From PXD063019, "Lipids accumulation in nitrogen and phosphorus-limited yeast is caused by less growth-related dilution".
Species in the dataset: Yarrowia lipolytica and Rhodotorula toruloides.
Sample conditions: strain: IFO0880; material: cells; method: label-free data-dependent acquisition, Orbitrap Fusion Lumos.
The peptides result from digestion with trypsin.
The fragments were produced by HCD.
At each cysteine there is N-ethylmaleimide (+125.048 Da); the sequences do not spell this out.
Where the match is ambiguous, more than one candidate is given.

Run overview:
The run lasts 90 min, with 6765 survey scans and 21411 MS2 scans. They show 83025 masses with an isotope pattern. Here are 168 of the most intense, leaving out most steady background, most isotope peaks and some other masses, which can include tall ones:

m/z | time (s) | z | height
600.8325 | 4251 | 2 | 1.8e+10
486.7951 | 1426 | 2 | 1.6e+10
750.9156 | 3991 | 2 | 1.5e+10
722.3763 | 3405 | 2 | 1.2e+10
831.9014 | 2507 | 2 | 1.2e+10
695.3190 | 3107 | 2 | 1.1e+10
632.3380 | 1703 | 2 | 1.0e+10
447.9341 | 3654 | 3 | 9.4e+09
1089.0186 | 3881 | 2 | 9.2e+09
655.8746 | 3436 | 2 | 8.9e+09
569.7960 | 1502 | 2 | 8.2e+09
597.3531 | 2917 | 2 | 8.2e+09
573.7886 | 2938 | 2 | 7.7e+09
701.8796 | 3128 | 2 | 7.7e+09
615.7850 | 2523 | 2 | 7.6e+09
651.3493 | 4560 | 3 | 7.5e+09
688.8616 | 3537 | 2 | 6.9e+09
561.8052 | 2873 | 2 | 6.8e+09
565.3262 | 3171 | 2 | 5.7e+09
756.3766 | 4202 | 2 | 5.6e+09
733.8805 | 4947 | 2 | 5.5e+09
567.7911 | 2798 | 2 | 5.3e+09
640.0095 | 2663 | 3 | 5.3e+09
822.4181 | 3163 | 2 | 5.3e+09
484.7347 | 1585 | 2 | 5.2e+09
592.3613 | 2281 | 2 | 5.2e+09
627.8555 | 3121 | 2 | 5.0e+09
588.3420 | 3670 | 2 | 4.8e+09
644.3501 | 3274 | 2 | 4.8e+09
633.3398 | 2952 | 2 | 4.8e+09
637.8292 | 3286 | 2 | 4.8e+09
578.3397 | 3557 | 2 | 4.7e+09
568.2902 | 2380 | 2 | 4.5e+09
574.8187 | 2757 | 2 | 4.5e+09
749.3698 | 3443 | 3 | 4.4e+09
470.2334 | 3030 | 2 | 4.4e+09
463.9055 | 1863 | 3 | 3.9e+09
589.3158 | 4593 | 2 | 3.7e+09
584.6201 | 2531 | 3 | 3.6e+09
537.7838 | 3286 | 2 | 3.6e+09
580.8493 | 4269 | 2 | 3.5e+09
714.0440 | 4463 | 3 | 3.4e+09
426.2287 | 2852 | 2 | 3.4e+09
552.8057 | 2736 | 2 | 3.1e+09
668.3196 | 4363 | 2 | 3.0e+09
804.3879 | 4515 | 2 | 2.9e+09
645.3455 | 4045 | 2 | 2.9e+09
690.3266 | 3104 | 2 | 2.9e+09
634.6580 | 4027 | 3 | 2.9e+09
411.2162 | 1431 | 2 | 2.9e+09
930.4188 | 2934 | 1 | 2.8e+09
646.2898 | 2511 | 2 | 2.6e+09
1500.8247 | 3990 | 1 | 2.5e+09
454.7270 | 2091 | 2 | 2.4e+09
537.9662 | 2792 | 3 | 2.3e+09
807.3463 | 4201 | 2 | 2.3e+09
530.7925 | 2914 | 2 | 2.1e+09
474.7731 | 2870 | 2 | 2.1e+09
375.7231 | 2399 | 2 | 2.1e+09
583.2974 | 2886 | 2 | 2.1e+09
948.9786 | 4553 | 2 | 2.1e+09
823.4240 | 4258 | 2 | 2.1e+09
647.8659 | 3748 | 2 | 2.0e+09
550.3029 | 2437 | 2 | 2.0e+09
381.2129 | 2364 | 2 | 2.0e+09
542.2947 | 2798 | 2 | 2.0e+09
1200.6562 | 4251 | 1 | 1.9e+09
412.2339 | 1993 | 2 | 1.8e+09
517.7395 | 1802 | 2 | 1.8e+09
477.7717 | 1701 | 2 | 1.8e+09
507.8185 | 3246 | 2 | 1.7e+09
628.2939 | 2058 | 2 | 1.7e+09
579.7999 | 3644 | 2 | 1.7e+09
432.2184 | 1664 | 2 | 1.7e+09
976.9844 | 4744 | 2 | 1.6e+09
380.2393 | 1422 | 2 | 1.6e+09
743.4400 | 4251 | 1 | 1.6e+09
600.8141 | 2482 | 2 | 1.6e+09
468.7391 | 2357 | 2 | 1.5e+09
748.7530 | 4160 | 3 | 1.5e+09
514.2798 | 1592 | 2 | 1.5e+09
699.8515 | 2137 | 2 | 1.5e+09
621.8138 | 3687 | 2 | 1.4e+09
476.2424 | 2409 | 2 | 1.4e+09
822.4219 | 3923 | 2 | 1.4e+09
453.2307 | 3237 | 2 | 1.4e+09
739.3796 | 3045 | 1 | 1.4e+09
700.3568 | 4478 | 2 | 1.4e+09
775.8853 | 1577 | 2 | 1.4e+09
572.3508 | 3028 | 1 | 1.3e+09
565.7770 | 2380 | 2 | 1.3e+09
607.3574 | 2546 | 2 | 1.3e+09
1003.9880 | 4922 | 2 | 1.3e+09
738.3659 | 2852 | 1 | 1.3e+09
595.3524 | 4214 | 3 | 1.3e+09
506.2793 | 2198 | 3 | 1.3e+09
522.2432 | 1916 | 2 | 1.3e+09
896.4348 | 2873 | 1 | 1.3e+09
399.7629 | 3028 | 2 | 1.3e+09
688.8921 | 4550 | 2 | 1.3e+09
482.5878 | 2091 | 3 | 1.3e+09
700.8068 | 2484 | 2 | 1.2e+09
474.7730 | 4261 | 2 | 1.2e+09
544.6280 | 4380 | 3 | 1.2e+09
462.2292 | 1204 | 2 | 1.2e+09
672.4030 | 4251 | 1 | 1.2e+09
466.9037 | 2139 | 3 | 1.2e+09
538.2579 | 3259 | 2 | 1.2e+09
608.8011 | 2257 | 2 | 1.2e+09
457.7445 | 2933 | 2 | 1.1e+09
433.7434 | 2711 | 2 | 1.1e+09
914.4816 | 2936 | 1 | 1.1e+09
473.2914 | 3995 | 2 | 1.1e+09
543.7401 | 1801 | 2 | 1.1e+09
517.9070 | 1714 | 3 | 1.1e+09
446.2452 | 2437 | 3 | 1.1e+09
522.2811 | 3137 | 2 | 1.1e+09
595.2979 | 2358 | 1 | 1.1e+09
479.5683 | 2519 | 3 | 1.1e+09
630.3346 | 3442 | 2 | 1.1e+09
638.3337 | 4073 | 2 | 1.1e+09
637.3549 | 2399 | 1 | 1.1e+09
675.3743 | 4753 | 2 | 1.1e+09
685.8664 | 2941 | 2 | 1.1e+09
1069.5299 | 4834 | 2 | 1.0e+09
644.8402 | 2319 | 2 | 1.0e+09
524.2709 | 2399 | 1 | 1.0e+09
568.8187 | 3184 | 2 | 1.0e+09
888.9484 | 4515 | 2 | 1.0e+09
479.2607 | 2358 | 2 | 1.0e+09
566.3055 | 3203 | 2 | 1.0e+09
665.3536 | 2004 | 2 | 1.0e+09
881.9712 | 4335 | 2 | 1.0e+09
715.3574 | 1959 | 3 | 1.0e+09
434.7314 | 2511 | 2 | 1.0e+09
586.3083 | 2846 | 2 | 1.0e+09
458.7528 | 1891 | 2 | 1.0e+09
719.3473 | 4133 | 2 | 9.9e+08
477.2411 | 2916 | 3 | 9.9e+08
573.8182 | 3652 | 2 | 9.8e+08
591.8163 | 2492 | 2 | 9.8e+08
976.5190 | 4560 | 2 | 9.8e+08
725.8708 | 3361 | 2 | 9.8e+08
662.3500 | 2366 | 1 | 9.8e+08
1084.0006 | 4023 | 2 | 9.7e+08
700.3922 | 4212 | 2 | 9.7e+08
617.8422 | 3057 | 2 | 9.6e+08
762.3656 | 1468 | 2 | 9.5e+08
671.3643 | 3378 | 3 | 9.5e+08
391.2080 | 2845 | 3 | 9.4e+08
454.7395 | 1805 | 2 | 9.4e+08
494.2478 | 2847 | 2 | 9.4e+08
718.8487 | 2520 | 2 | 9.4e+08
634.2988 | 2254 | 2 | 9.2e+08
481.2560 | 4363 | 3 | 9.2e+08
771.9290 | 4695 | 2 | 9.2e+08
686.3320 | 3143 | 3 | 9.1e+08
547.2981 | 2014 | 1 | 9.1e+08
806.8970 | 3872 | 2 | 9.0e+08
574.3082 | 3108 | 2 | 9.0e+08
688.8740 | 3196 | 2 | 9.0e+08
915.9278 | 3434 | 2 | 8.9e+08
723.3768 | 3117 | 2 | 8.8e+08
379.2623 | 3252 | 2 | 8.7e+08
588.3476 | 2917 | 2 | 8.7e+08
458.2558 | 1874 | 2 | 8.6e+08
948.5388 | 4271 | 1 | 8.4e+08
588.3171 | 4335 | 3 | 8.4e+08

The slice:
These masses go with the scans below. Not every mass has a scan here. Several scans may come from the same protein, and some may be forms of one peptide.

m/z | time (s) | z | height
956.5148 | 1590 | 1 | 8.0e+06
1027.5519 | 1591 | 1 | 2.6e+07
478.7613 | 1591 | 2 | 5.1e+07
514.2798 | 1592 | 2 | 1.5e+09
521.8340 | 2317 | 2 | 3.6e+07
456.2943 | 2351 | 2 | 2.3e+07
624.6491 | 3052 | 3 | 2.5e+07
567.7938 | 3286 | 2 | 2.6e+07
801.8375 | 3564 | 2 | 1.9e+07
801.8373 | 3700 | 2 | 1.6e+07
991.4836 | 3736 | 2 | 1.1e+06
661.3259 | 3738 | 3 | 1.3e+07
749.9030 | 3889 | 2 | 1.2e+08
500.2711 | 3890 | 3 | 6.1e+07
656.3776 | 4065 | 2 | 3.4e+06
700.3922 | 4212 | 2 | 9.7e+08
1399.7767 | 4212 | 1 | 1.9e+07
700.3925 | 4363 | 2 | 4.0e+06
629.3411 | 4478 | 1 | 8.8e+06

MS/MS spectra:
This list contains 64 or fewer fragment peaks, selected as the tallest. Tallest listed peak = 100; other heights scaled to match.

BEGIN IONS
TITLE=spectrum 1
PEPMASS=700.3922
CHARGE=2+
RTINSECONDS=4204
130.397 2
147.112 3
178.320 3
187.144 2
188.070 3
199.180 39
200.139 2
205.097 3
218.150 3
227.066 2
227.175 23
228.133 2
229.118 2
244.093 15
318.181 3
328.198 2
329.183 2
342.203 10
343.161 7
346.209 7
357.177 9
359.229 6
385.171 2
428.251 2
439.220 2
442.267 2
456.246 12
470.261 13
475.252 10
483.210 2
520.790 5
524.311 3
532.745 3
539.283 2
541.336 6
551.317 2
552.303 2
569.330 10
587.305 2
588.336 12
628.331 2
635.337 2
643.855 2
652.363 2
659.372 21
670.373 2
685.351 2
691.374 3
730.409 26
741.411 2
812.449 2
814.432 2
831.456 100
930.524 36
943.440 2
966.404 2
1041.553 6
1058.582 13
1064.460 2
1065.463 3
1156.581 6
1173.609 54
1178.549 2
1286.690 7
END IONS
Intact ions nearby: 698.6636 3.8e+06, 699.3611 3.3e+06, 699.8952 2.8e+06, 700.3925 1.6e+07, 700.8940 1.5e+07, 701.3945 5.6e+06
Peptide call: ILDQVTAALEQAK
Assignment confidence: 0.99
Matched peaks: 147.112 -> y1; 199.180 -> a2; 200.139 -> y2-H2O; 218.150 -> y2; 227.175 -> b2; 228.133 -> internal-QV; 229.118 -> internal-LD; 244.093 -> internal-DQ; 328.198 -> y3-H2O; 329.183 -> y3-NH3; 342.203 -> b3; 343.161 -> internal-DQV; 346.209 -> y3; 357.177 -> internal-LDQ; 442.267 -> a4; 456.246 -> internal-LDQV; 470.261 -> b4; 475.252 -> y4; 520.790 -> y10-H2O^2; 541.336 -> a5; 551.317 -> b5-H2O; 552.303 -> b5-NH3; 569.330 -> b5; 587.305 -> y11^2; 588.336 -> y5; 635.337 -> y12-NH3^2; 643.855 -> y12^2; 652.363 -> b6-H2O; 659.372 -> y6; 670.373 -> b6; 730.409 -> y7; 741.411 -> b7; 812.449 -> b8; 814.432 -> y8-NH3; 831.456 -> y8; 930.524 -> y9; 1041.553 -> y10-NH3; 1058.582 -> y10; 1156.581 -> y11-NH3; 1173.609 -> y11; 1286.690 -> y12

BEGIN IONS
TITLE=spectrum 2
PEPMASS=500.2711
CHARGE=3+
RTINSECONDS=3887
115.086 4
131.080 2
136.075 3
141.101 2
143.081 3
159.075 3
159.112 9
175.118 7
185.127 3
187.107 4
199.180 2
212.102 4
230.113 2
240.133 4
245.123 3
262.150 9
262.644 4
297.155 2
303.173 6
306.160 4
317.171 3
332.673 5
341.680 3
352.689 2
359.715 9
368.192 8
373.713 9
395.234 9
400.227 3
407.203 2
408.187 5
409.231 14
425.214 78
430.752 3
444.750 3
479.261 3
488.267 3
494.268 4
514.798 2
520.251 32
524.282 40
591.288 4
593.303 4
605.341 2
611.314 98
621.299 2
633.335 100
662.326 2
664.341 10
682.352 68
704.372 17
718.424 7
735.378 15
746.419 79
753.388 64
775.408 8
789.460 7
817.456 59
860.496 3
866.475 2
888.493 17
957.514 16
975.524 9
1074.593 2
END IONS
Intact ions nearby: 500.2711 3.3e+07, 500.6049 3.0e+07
Peptide call: TRFDLLAASVYSR
Assignment confidence: 0.99
Matched peaks: 115.086 -> internal-AA-CO; 131.080 -> internal-AS-CO; 136.075 -> Imm-Y; 143.081 -> internal-AA; 159.075 -> internal-AS; 159.112 -> internal-SV-CO; 175.118 -> y1; 185.127 -> internal-LA; 187.107 -> internal-SV; 212.102 -> internal-AAS-H2O; 230.113 -> internal-AAS; 245.123 -> y2-NH3; 262.150 -> y2; 262.644 -> y4^2; 297.155 -> y5-H2O^2; 306.160 -> y5^2; 317.171 -> b5^2; 332.673 -> y6-H2O^2; 341.680 -> y6^2; 368.192 -> y7-H2O^2; 373.713 -> b6^2; 400.227 -> b7-H2O^2; 407.203 -> y3-H2O; 408.187 -> y3-NH3; 409.231 -> b7^2; 425.214 -> y3; 444.750 -> b8^2; 479.261 -> b9-H2O^2; 488.267 -> b9^2; 494.268 -> p-H2O^3; 520.251 -> b4; 524.282 -> y4; 593.303 -> y5-H2O; 605.341 -> a5; 611.314 -> y5; 633.335 -> b5; 664.341 -> y6-H2O; 682.352 -> y6; 718.424 -> a6; 735.378 -> y7-H2O; 746.419 -> b6; 753.388 -> y7; 789.460 -> a7; 817.456 -> b7; 860.496 -> a8; 866.475 -> y8; 888.493 -> b8; 957.514 -> b9-H2O; 975.524 -> b9; 1074.593 -> b10

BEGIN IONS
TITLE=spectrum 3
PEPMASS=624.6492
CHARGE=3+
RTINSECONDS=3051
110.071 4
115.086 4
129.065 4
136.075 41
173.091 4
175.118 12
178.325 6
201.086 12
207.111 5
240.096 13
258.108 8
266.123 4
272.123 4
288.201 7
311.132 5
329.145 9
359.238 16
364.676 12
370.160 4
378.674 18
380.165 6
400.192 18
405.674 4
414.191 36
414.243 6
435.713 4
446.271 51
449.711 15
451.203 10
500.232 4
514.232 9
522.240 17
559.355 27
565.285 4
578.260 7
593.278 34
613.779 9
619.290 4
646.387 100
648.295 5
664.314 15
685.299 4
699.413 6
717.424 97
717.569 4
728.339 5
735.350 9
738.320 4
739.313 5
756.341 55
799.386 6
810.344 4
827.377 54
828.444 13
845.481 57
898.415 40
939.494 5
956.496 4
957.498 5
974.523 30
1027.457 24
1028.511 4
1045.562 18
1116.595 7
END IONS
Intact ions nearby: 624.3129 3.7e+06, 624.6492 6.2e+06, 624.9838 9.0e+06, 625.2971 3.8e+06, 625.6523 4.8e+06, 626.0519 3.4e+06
Peptide call: AGHNAAAYAAEQASLSALR
Assignment confidence: 0.99
Matched peaks: 110.071 -> Imm-H; 129.065 -> b2; 136.075 -> Imm-Y; 173.091 -> internal-AE-CO; 175.118 -> y1; 201.086 -> internal-AE; 240.096 -> internal-EQ-H2O; 258.108 -> internal-EQ; 266.123 -> b3; 272.123 -> internal-AAE; 288.201 -> y2; 311.132 -> internal-AEQ-H2O; 329.145 -> internal-AEQ; 359.238 -> y3; 370.160 -> b8-NH3^2; 378.674 -> b8^2; 380.165 -> b4; 414.191 -> b9^2; 414.243 -> y8-H2O^2; 446.271 -> y4; 449.711 -> b10^2; 451.203 -> b5; 514.232 -> b11^2; 522.240 -> b6; 559.355 -> y5; 565.285 -> a7; 578.260 -> b12^2; 593.278 -> b7; 613.779 -> b13^2; 646.387 -> y6; 648.295 -> b14-H2O^2; 699.413 -> y7-H2O; 717.424 -> y7; 739.313 -> b8-NH3; 756.341 -> b8; 799.386 -> a9; 810.344 -> b9-NH3; 827.377 -> b9; 845.481 -> y8; 898.415 -> b10; 957.498 -> y9-NH3; 974.523 -> y9; 1027.457 -> b11; 1045.562 -> y10; 1116.595 -> y11

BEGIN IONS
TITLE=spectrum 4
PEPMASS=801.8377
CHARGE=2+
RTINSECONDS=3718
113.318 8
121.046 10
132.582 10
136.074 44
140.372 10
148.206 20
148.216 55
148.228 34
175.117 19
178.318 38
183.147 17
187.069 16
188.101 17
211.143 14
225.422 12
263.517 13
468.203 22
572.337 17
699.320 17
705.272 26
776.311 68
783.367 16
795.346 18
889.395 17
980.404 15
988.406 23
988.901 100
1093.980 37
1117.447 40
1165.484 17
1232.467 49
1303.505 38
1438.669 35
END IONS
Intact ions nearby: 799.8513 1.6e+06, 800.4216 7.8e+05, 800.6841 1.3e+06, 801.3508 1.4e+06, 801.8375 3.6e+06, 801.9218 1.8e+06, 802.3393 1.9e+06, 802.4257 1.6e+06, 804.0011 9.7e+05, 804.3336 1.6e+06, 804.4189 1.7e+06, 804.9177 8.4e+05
Peptide call: EGLADCIANDDGER
Assignment confidence: 0.99
Matched peaks: 175.117 -> y1; 187.069 -> b2; 468.203 -> b5-H2O; 705.272 -> y6; 776.311 -> y7; 889.395 -> y8; 1117.447 -> y9; 1232.467 -> y10; 1303.505 -> y11

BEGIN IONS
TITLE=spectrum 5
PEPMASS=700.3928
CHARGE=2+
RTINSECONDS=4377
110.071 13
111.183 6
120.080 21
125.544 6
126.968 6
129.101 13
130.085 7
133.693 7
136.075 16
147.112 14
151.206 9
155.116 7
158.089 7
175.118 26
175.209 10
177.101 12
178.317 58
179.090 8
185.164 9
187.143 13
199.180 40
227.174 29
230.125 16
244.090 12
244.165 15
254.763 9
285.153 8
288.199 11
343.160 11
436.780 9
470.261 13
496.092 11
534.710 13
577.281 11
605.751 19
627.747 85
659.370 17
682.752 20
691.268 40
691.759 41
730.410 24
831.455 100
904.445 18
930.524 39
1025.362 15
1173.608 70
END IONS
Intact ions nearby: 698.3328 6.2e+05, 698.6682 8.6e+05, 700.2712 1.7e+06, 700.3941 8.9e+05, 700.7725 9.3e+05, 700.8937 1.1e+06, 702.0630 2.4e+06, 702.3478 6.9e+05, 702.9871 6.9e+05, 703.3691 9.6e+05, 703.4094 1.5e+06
Same precursor as scan 1, but 3 min later. Recurring here: scan 1's b2, b4, y1, y6, y7, y8, y9 and y11.
Peptide call: ILDQVTAALEQAK
Assignment confidence: 0.99
Matched peaks: 129.101 -> y1-H2O; 130.085 -> y1-NH3; 147.112 -> y1; 199.180 -> a2; 227.174 -> b2; 343.160 -> internal-DQV; 470.261 -> b4; 659.370 -> y6; 730.410 -> y7; 831.455 -> y8; 930.524 -> y9; 1173.608 -> y11

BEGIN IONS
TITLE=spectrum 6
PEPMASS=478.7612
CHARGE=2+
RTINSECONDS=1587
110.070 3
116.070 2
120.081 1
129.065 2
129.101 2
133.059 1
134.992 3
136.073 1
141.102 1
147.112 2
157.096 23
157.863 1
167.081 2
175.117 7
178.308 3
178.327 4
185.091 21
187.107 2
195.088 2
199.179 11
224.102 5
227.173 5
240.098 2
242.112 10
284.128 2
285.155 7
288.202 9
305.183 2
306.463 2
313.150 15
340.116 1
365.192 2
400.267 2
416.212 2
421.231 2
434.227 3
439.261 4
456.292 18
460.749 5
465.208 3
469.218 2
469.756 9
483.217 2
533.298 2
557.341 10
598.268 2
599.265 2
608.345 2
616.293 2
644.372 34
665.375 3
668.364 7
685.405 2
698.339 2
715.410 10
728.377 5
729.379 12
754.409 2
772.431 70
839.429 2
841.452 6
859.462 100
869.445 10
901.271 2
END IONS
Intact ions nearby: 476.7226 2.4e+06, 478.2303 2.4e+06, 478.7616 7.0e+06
Peptide call: PSGASTPALR
Assignment confidence: 0.99
Matched peaks: 129.065 -> internal-GA; 157.096 -> a2; 167.081 -> b2-H2O; 175.117 -> y1; 185.091 -> b2; 224.102 -> b3-H2O; 242.112 -> b3; 285.155 -> a4; 288.202 -> y2; 313.150 -> b4; 421.231 -> y9-H2O^2; 439.261 -> y4-NH3; 456.292 -> y4; 469.756 -> p-H2O^2; 483.217 -> b6-H2O; 557.341 -> y5; 644.372 -> y6; 715.410 -> y7; 772.431 -> y8; 841.452 -> y9-H2O; 859.462 -> y9

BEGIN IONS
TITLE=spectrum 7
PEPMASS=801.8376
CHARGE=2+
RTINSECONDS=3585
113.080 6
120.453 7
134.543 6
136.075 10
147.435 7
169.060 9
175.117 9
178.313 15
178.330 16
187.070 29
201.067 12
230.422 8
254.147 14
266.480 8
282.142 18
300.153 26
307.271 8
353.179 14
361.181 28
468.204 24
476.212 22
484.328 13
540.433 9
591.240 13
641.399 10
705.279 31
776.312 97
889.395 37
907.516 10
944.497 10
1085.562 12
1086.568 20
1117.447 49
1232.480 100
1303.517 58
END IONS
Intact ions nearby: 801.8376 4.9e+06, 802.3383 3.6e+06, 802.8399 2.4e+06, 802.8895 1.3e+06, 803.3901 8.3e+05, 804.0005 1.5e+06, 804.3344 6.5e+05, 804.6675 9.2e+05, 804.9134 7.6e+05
The same precursor as scan 4, but 2 min earlier. Recurring here: scan 4's b2, y1, y6, y7, y8, y9, y10 and y11.
Peptide call: EGLADCIANDDGER
Assignment confidence: 0.99
Matched peaks: 169.060 -> b2-H2O; 175.117 -> y1; 187.070 -> b2; 282.142 -> b3-H2O; 300.153 -> b3; 353.179 -> b4-H2O; 361.181 -> y3; 468.204 -> b5-H2O; 476.212 -> y4; 591.240 -> y5; 705.279 -> y6; 776.312 -> y7; 889.395 -> y8; 1117.447 -> y9; 1232.480 -> y10; 1303.517 -> y11

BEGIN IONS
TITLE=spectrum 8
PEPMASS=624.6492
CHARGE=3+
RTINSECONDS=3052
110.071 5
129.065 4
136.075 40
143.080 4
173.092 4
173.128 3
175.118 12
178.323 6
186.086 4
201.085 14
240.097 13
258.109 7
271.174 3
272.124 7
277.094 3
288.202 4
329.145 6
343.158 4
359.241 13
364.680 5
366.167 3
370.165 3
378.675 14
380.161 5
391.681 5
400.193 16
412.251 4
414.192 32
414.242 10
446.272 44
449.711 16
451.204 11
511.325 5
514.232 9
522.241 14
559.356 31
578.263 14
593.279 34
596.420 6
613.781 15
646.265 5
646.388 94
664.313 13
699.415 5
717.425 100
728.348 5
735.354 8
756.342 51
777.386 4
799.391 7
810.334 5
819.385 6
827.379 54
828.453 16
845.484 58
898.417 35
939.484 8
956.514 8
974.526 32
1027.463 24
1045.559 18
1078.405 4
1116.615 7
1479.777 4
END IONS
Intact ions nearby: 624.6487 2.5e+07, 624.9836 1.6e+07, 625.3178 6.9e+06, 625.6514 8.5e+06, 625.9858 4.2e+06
Same precursor as scan 3 and at about the same time. Recurring here: scan 3's y3, y4, y5, y6, y7, y8, y9 and y10.
Peptide call: AGHNAAAYAAEQASLSALR
Assignment confidence: 0.99
Matched peaks: 110.071 -> Imm-H; 129.065 -> b2; 136.075 -> Imm-Y; 143.080 -> internal-AA; 173.092 -> internal-AE-CO; 175.118 -> y1; 186.086 -> internal-NA; 201.085 -> internal-AE; 240.097 -> internal-EQ-H2O; 258.109 -> internal-EQ; 271.174 -> y2-NH3; 272.124 -> internal-AAE; 288.202 -> y2; 329.145 -> internal-AEQ; 359.241 -> y3; 370.165 -> b8-NH3^2; 378.675 -> b8^2; 414.192 -> b9^2; 414.242 -> y8-H2O^2; 446.272 -> y4; 449.711 -> b10^2; 451.204 -> b5; 514.232 -> b11^2; 522.241 -> b6; 559.356 -> y5; 578.263 -> b12^2; 593.279 -> b7; 613.781 -> b13^2; 646.388 -> y6; 699.415 -> y7-H2O; 717.425 -> y7; 728.348 -> a8; 756.342 -> b8; 827.379 -> b9; 828.453 -> y8-NH3; 845.484 -> y8; 898.417 -> b10; 956.514 -> y9-H2O; 974.526 -> y9; 1027.463 -> b11; 1045.559 -> y10

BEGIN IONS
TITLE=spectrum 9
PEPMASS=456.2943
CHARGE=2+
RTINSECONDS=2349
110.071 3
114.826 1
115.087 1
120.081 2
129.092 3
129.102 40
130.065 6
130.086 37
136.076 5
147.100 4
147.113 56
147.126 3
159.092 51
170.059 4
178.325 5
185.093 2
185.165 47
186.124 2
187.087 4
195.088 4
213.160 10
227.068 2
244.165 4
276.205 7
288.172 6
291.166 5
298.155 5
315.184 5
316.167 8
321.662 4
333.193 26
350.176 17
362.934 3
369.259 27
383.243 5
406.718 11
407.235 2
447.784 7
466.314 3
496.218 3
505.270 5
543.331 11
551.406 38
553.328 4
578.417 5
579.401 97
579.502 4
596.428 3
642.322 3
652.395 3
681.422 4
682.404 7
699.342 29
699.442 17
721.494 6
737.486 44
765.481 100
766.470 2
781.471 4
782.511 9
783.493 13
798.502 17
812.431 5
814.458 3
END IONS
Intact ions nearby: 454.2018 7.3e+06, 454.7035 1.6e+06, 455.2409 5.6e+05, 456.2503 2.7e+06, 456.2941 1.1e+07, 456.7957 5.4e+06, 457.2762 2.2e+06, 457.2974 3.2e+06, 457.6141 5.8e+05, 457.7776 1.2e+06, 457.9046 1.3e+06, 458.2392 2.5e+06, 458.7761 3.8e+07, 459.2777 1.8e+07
Peptide call: LVRPIWK
Assignment confidence: 0.99
Matched peaks: 129.102 -> y1-H2O; 130.086 -> y1-NH3; 147.113 -> y1; 159.092 -> Imm-W; 185.165 -> a2; 213.160 -> b2; 315.184 -> y2-H2O; 316.167 -> y2-NH3; 333.193 -> y2; 369.259 -> b3; 383.243 -> b6^2; 447.784 -> p-NH3^2; 466.314 -> b4; 543.331 -> y4; 551.406 -> a5; 553.328 -> internal-RPIW; 579.401 -> b5; 682.404 -> y5-NH3; 737.486 -> a6; 765.481 -> b6; 781.471 -> y6-NH3; 798.502 -> y6

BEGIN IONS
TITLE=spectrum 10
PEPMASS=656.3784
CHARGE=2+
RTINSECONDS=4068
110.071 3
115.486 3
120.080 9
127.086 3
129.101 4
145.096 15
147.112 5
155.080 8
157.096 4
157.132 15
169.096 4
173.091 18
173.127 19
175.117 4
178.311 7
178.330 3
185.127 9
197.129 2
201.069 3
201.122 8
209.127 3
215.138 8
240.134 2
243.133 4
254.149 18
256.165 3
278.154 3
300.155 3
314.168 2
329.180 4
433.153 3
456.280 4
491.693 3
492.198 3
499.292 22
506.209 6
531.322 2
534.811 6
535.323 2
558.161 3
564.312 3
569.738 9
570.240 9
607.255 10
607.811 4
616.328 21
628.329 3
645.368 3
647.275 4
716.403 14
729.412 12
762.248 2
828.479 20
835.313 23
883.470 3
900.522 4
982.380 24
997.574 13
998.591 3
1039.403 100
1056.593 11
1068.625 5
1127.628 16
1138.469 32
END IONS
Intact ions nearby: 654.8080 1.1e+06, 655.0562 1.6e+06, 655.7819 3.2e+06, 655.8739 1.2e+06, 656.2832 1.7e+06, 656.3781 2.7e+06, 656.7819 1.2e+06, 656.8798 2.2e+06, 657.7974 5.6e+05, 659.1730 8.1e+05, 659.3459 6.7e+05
Peptide call: AIADLVIPVDASK
Assignment confidence: 0.99
Matched peaks: 129.101 -> y1-H2O; 147.112 -> y1; 157.132 -> a2; 185.127 -> b2; 256.165 -> b3; 300.155 -> y6-NH3^2; 564.312 -> y11^2; 616.328 -> y6; 729.412 -> y7; 828.479 -> y8; 1056.593 -> y10; 1127.628 -> y11

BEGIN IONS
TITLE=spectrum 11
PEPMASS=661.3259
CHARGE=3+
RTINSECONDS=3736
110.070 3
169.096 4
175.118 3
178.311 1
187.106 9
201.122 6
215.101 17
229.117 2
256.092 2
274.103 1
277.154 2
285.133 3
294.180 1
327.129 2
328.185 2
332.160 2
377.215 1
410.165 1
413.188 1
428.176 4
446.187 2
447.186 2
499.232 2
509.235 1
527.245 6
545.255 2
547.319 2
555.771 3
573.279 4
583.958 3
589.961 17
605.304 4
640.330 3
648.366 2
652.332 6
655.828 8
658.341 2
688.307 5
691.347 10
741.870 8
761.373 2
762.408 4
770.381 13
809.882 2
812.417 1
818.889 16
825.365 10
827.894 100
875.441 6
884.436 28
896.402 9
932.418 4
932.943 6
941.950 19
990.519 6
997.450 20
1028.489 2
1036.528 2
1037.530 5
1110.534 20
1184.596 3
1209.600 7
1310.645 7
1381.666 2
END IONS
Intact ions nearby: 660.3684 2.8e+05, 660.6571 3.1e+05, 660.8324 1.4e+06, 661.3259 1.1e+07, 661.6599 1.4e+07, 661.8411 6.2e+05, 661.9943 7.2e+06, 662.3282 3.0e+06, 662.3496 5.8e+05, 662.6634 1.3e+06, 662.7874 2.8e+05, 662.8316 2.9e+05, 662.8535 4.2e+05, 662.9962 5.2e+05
Peptide call: VDIDGTATVLTAHDCAVR
Assignment confidence: 0.99
Matched peaks: 110.070 -> Imm-H; 175.118 -> y1; 187.106 -> a2; 201.122 -> internal-TV; 215.101 -> b2; 229.117 -> internal-DI; 256.092 -> internal-DGT-H2O; 274.103 -> internal-DGT; 328.185 -> b3; 413.188 -> y6^2; 499.232 -> y8^2; 555.771 -> y9^2; 573.279 -> y4; 589.961 -> y16^3; 605.304 -> y10^2; 655.828 -> y11^2; 688.307 -> y5; 691.347 -> y12^2; 741.870 -> y13^2; 761.373 -> y14-H2O^2; 770.381 -> y14^2; 818.889 -> y15-H2O^2; 825.365 -> y6; 827.894 -> y15^2; 884.436 -> y16^2; 896.402 -> y7; 932.943 -> y17-H2O^2; 941.950 -> y17^2; 997.450 -> y8; 1110.534 -> y9; 1209.600 -> y10; 1310.645 -> y11

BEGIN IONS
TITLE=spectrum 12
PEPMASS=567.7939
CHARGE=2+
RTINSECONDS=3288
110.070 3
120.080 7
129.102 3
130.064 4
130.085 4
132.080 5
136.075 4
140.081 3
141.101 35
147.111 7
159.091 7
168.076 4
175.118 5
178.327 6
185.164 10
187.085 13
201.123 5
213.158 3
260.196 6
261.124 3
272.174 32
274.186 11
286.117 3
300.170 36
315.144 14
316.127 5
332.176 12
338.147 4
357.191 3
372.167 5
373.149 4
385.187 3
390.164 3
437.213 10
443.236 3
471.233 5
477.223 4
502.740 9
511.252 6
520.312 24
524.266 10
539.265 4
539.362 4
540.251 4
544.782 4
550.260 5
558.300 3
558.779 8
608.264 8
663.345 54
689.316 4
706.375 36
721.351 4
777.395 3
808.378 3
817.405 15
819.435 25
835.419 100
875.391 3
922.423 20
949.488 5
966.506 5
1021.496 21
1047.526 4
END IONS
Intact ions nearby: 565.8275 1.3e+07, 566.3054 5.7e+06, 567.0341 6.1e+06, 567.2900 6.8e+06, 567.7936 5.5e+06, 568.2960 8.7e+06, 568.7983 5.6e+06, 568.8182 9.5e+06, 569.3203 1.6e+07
Peptide call: LWEGEPYIK
Assignment confidence: 0.99
Matched peaks: 129.102 -> y1-H2O; 130.085 -> y1-NH3; 136.075 -> Imm-Y; 147.111 -> y1; 159.091 -> Imm-W; 260.196 -> y2; 261.124 -> internal-PY; 272.174 -> a2; 300.170 -> b2; 316.127 -> internal-WE; 373.149 -> internal-WEG; 390.164 -> internal-EPY; 502.740 -> y8-NH3^2; 511.252 -> y8^2; 520.312 -> y4; 706.375 -> y6; 817.405 -> y7-H2O; 835.419 -> y7; 875.391 -> b7; 1021.496 -> y8

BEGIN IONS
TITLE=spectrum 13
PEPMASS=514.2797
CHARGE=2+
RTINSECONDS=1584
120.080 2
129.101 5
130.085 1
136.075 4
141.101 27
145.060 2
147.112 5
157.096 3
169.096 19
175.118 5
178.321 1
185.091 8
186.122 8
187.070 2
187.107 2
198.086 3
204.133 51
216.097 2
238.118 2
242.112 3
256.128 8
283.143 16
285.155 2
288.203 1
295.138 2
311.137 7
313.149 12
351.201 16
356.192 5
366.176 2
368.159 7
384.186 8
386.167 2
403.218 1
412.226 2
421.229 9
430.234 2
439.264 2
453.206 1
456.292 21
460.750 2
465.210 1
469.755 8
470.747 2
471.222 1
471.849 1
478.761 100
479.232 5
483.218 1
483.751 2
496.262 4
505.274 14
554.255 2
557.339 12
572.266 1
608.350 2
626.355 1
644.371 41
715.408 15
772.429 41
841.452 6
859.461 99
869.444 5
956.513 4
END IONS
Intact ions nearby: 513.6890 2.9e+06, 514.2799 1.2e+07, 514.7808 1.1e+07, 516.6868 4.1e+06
Compared with scan 6, this peptide measures about 71.04 Da heavier. The two peak together, so the shorter may have broken off the longer in the ion source. Shared peaks include that scan's y1, y2, y4, y5, y6, y7, y8 and y9. Moved by the same mass: scan 6's b2 to 256.128 (b3 here), b3 to 313.149 (b4 here), b4 to 384.186 (b5 here).
Peptide call: APSGASTPALR
Assignment confidence: 0.99
Matched peaks: 141.101 -> a2; 145.060 -> internal-SG; 157.096 -> internal-PS-CO; 169.096 -> b2; 175.118 -> y1; 185.091 -> internal-PS; 198.086 -> internal-SGA-H2O; 216.097 -> internal-SGA; 238.118 -> b3-H2O; 242.112 -> internal-PSG; 256.128 -> b3; 285.155 -> a4; 288.203 -> y2; 295.138 -> b4-H2O; 313.149 -> b4; 356.192 -> a5; 366.176 -> b5-H2O; 384.186 -> b5; 421.229 -> y9-H2O^2; 430.234 -> y9^2; 439.264 -> y4-NH3; 453.206 -> b6-H2O; 456.292 -> y4; 469.755 -> y10-H2O^2; 471.222 -> b6; 478.761 -> y10^2; 505.274 -> p-H2O^2; 554.255 -> b7-H2O; 557.339 -> y5; 572.266 -> b7; 626.355 -> y6-H2O; 644.371 -> y6; 715.408 -> y7; 772.429 -> y8; 841.452 -> y9-H2O; 859.461 -> y9; 956.513 -> y10

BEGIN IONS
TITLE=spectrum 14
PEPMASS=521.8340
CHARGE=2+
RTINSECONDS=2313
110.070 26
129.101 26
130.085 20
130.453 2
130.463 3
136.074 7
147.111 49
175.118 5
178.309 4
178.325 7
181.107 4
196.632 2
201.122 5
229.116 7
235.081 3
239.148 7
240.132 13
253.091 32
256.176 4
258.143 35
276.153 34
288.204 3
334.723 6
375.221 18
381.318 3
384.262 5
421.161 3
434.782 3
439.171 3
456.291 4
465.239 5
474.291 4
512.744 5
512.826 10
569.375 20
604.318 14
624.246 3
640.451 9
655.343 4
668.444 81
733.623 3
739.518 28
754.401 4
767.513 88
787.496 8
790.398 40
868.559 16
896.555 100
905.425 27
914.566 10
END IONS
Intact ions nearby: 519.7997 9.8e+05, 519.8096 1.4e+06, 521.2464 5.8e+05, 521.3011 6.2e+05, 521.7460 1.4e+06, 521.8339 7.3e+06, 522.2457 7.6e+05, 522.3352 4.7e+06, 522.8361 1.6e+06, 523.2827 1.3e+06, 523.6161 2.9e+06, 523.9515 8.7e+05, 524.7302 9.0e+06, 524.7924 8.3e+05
Peptide call: VRVTIVVEK
Assignment confidence: 0.99
Matched peaks: 129.101 -> y1-H2O; 130.085 -> y1-NH3; 147.111 -> y1; 201.122 -> internal-VT; 229.116 -> internal-VE; 239.148 -> b2-NH3; 256.176 -> b2; 258.143 -> y2-H2O; 276.153 -> y2; 334.723 -> b6^2; 375.221 -> y3; 384.262 -> b7^2; 456.291 -> b4; 474.291 -> y4; 512.826 -> p-H2O^2; 569.375 -> b5; 640.451 -> a6; 668.444 -> b6; 739.518 -> a7; 767.513 -> b7; 787.496 -> y7; 868.559 -> a8; 896.555 -> b8

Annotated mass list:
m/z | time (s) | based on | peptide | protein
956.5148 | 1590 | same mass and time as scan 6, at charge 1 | PSGASTPALR | Hsp70 protein-domain containing protein (A0A0K3CBG2)
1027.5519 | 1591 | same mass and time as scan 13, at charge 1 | APSGASTPALR | Hsp70 protein-domain containing protein (A0A0K3CBG2)
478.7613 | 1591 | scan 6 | PSGASTPALR | Hsp70 protein-domain containing protein (A0A0K3CBG2)
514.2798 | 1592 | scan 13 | APSGASTPALR | Hsp70 protein-domain containing protein (A0A0K3CBG2)
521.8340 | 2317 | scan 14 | VRVTIVVEK | Hsp70 protein-domain containing protein (A0A0K3CBG2)
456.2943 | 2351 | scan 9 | LVRPIWK | BY PROTMAP: gi|342321222|gb|EGU13157.1| Nucleoporin [Rhodotorula glutinis ATCC 204091] (A0A0K3CK19)
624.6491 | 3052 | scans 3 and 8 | AGHNAAAYAAEQASLSALR | BY PROTMAP: gi|342321222|gb|EGU13157.1| Nucleoporin [Rhodotorula glutinis ATCC 204091] (A0A0K3CK19)
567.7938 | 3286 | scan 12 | LWEGEPYIK | Hsp70 protein-domain containing protein (A0A0K3CBG2)
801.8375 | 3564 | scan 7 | EGLADCIANDDGER | Hsp70 protein-domain containing protein (A0A0K3CBG2)
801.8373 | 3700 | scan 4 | EGLADCIANDDGER | Hsp70 protein-domain containing protein (A0A0K3CBG2)
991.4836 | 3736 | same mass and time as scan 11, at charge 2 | VDIDGTATVLTAHDCAVR | Hsp70 protein-domain containing protein (A0A0K3CBG2)
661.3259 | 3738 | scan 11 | VDIDGTATVLTAHDCAVR | Hsp70 protein-domain containing protein (A0A0K3CBG2)
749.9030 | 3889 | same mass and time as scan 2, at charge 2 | TRFDLLAASVYSR | Hsp70 protein-domain containing protein (A0A0K3CBG2)
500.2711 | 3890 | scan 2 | TRFDLLAASVYSR | Hsp70 protein-domain containing protein (A0A0K3CBG2)
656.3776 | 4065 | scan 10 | AIADLVIPVDASK | Hsp70 protein-domain containing protein (A0A0K3CBG2)
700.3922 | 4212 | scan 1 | ILDQVTAALEQAK | Hsp70 protein-domain containing protein (A0A0K3CBG2)
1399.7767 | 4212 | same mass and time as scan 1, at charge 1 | ILDQVTAALEQAK | Hsp70 protein-domain containing protein (A0A0K3CBG2)
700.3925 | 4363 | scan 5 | ILDQVTAALEQAK | Hsp70 protein-domain containing protein (A0A0K3CBG2)
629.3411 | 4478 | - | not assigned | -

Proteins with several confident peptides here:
- Scans 1, 2, 4, 5, 6, 7, 10, 11, 12, 13 and 14: 9 peptides of Hsp70 protein-domain containing protein (FGENESH: predicted gene_3.284, A0A0K3CBG2). These scans cover residues 24-34, 65-78, 146-163, 349-374, 513-521, 580-592 and 597-605 of its 627 residues.
- Scans 3, 8 and 9: 2 peptides of BY PROTMAP: gi|342321222|gb|EGU13157.1| Nucleoporin [Rhodotorula glutinis ATCC 204091] (FGENESH: predicted gene_12.65, A0A0K3CK19). These scans cover residues 1250-1256 and 1308-1326 of its 1940 residues.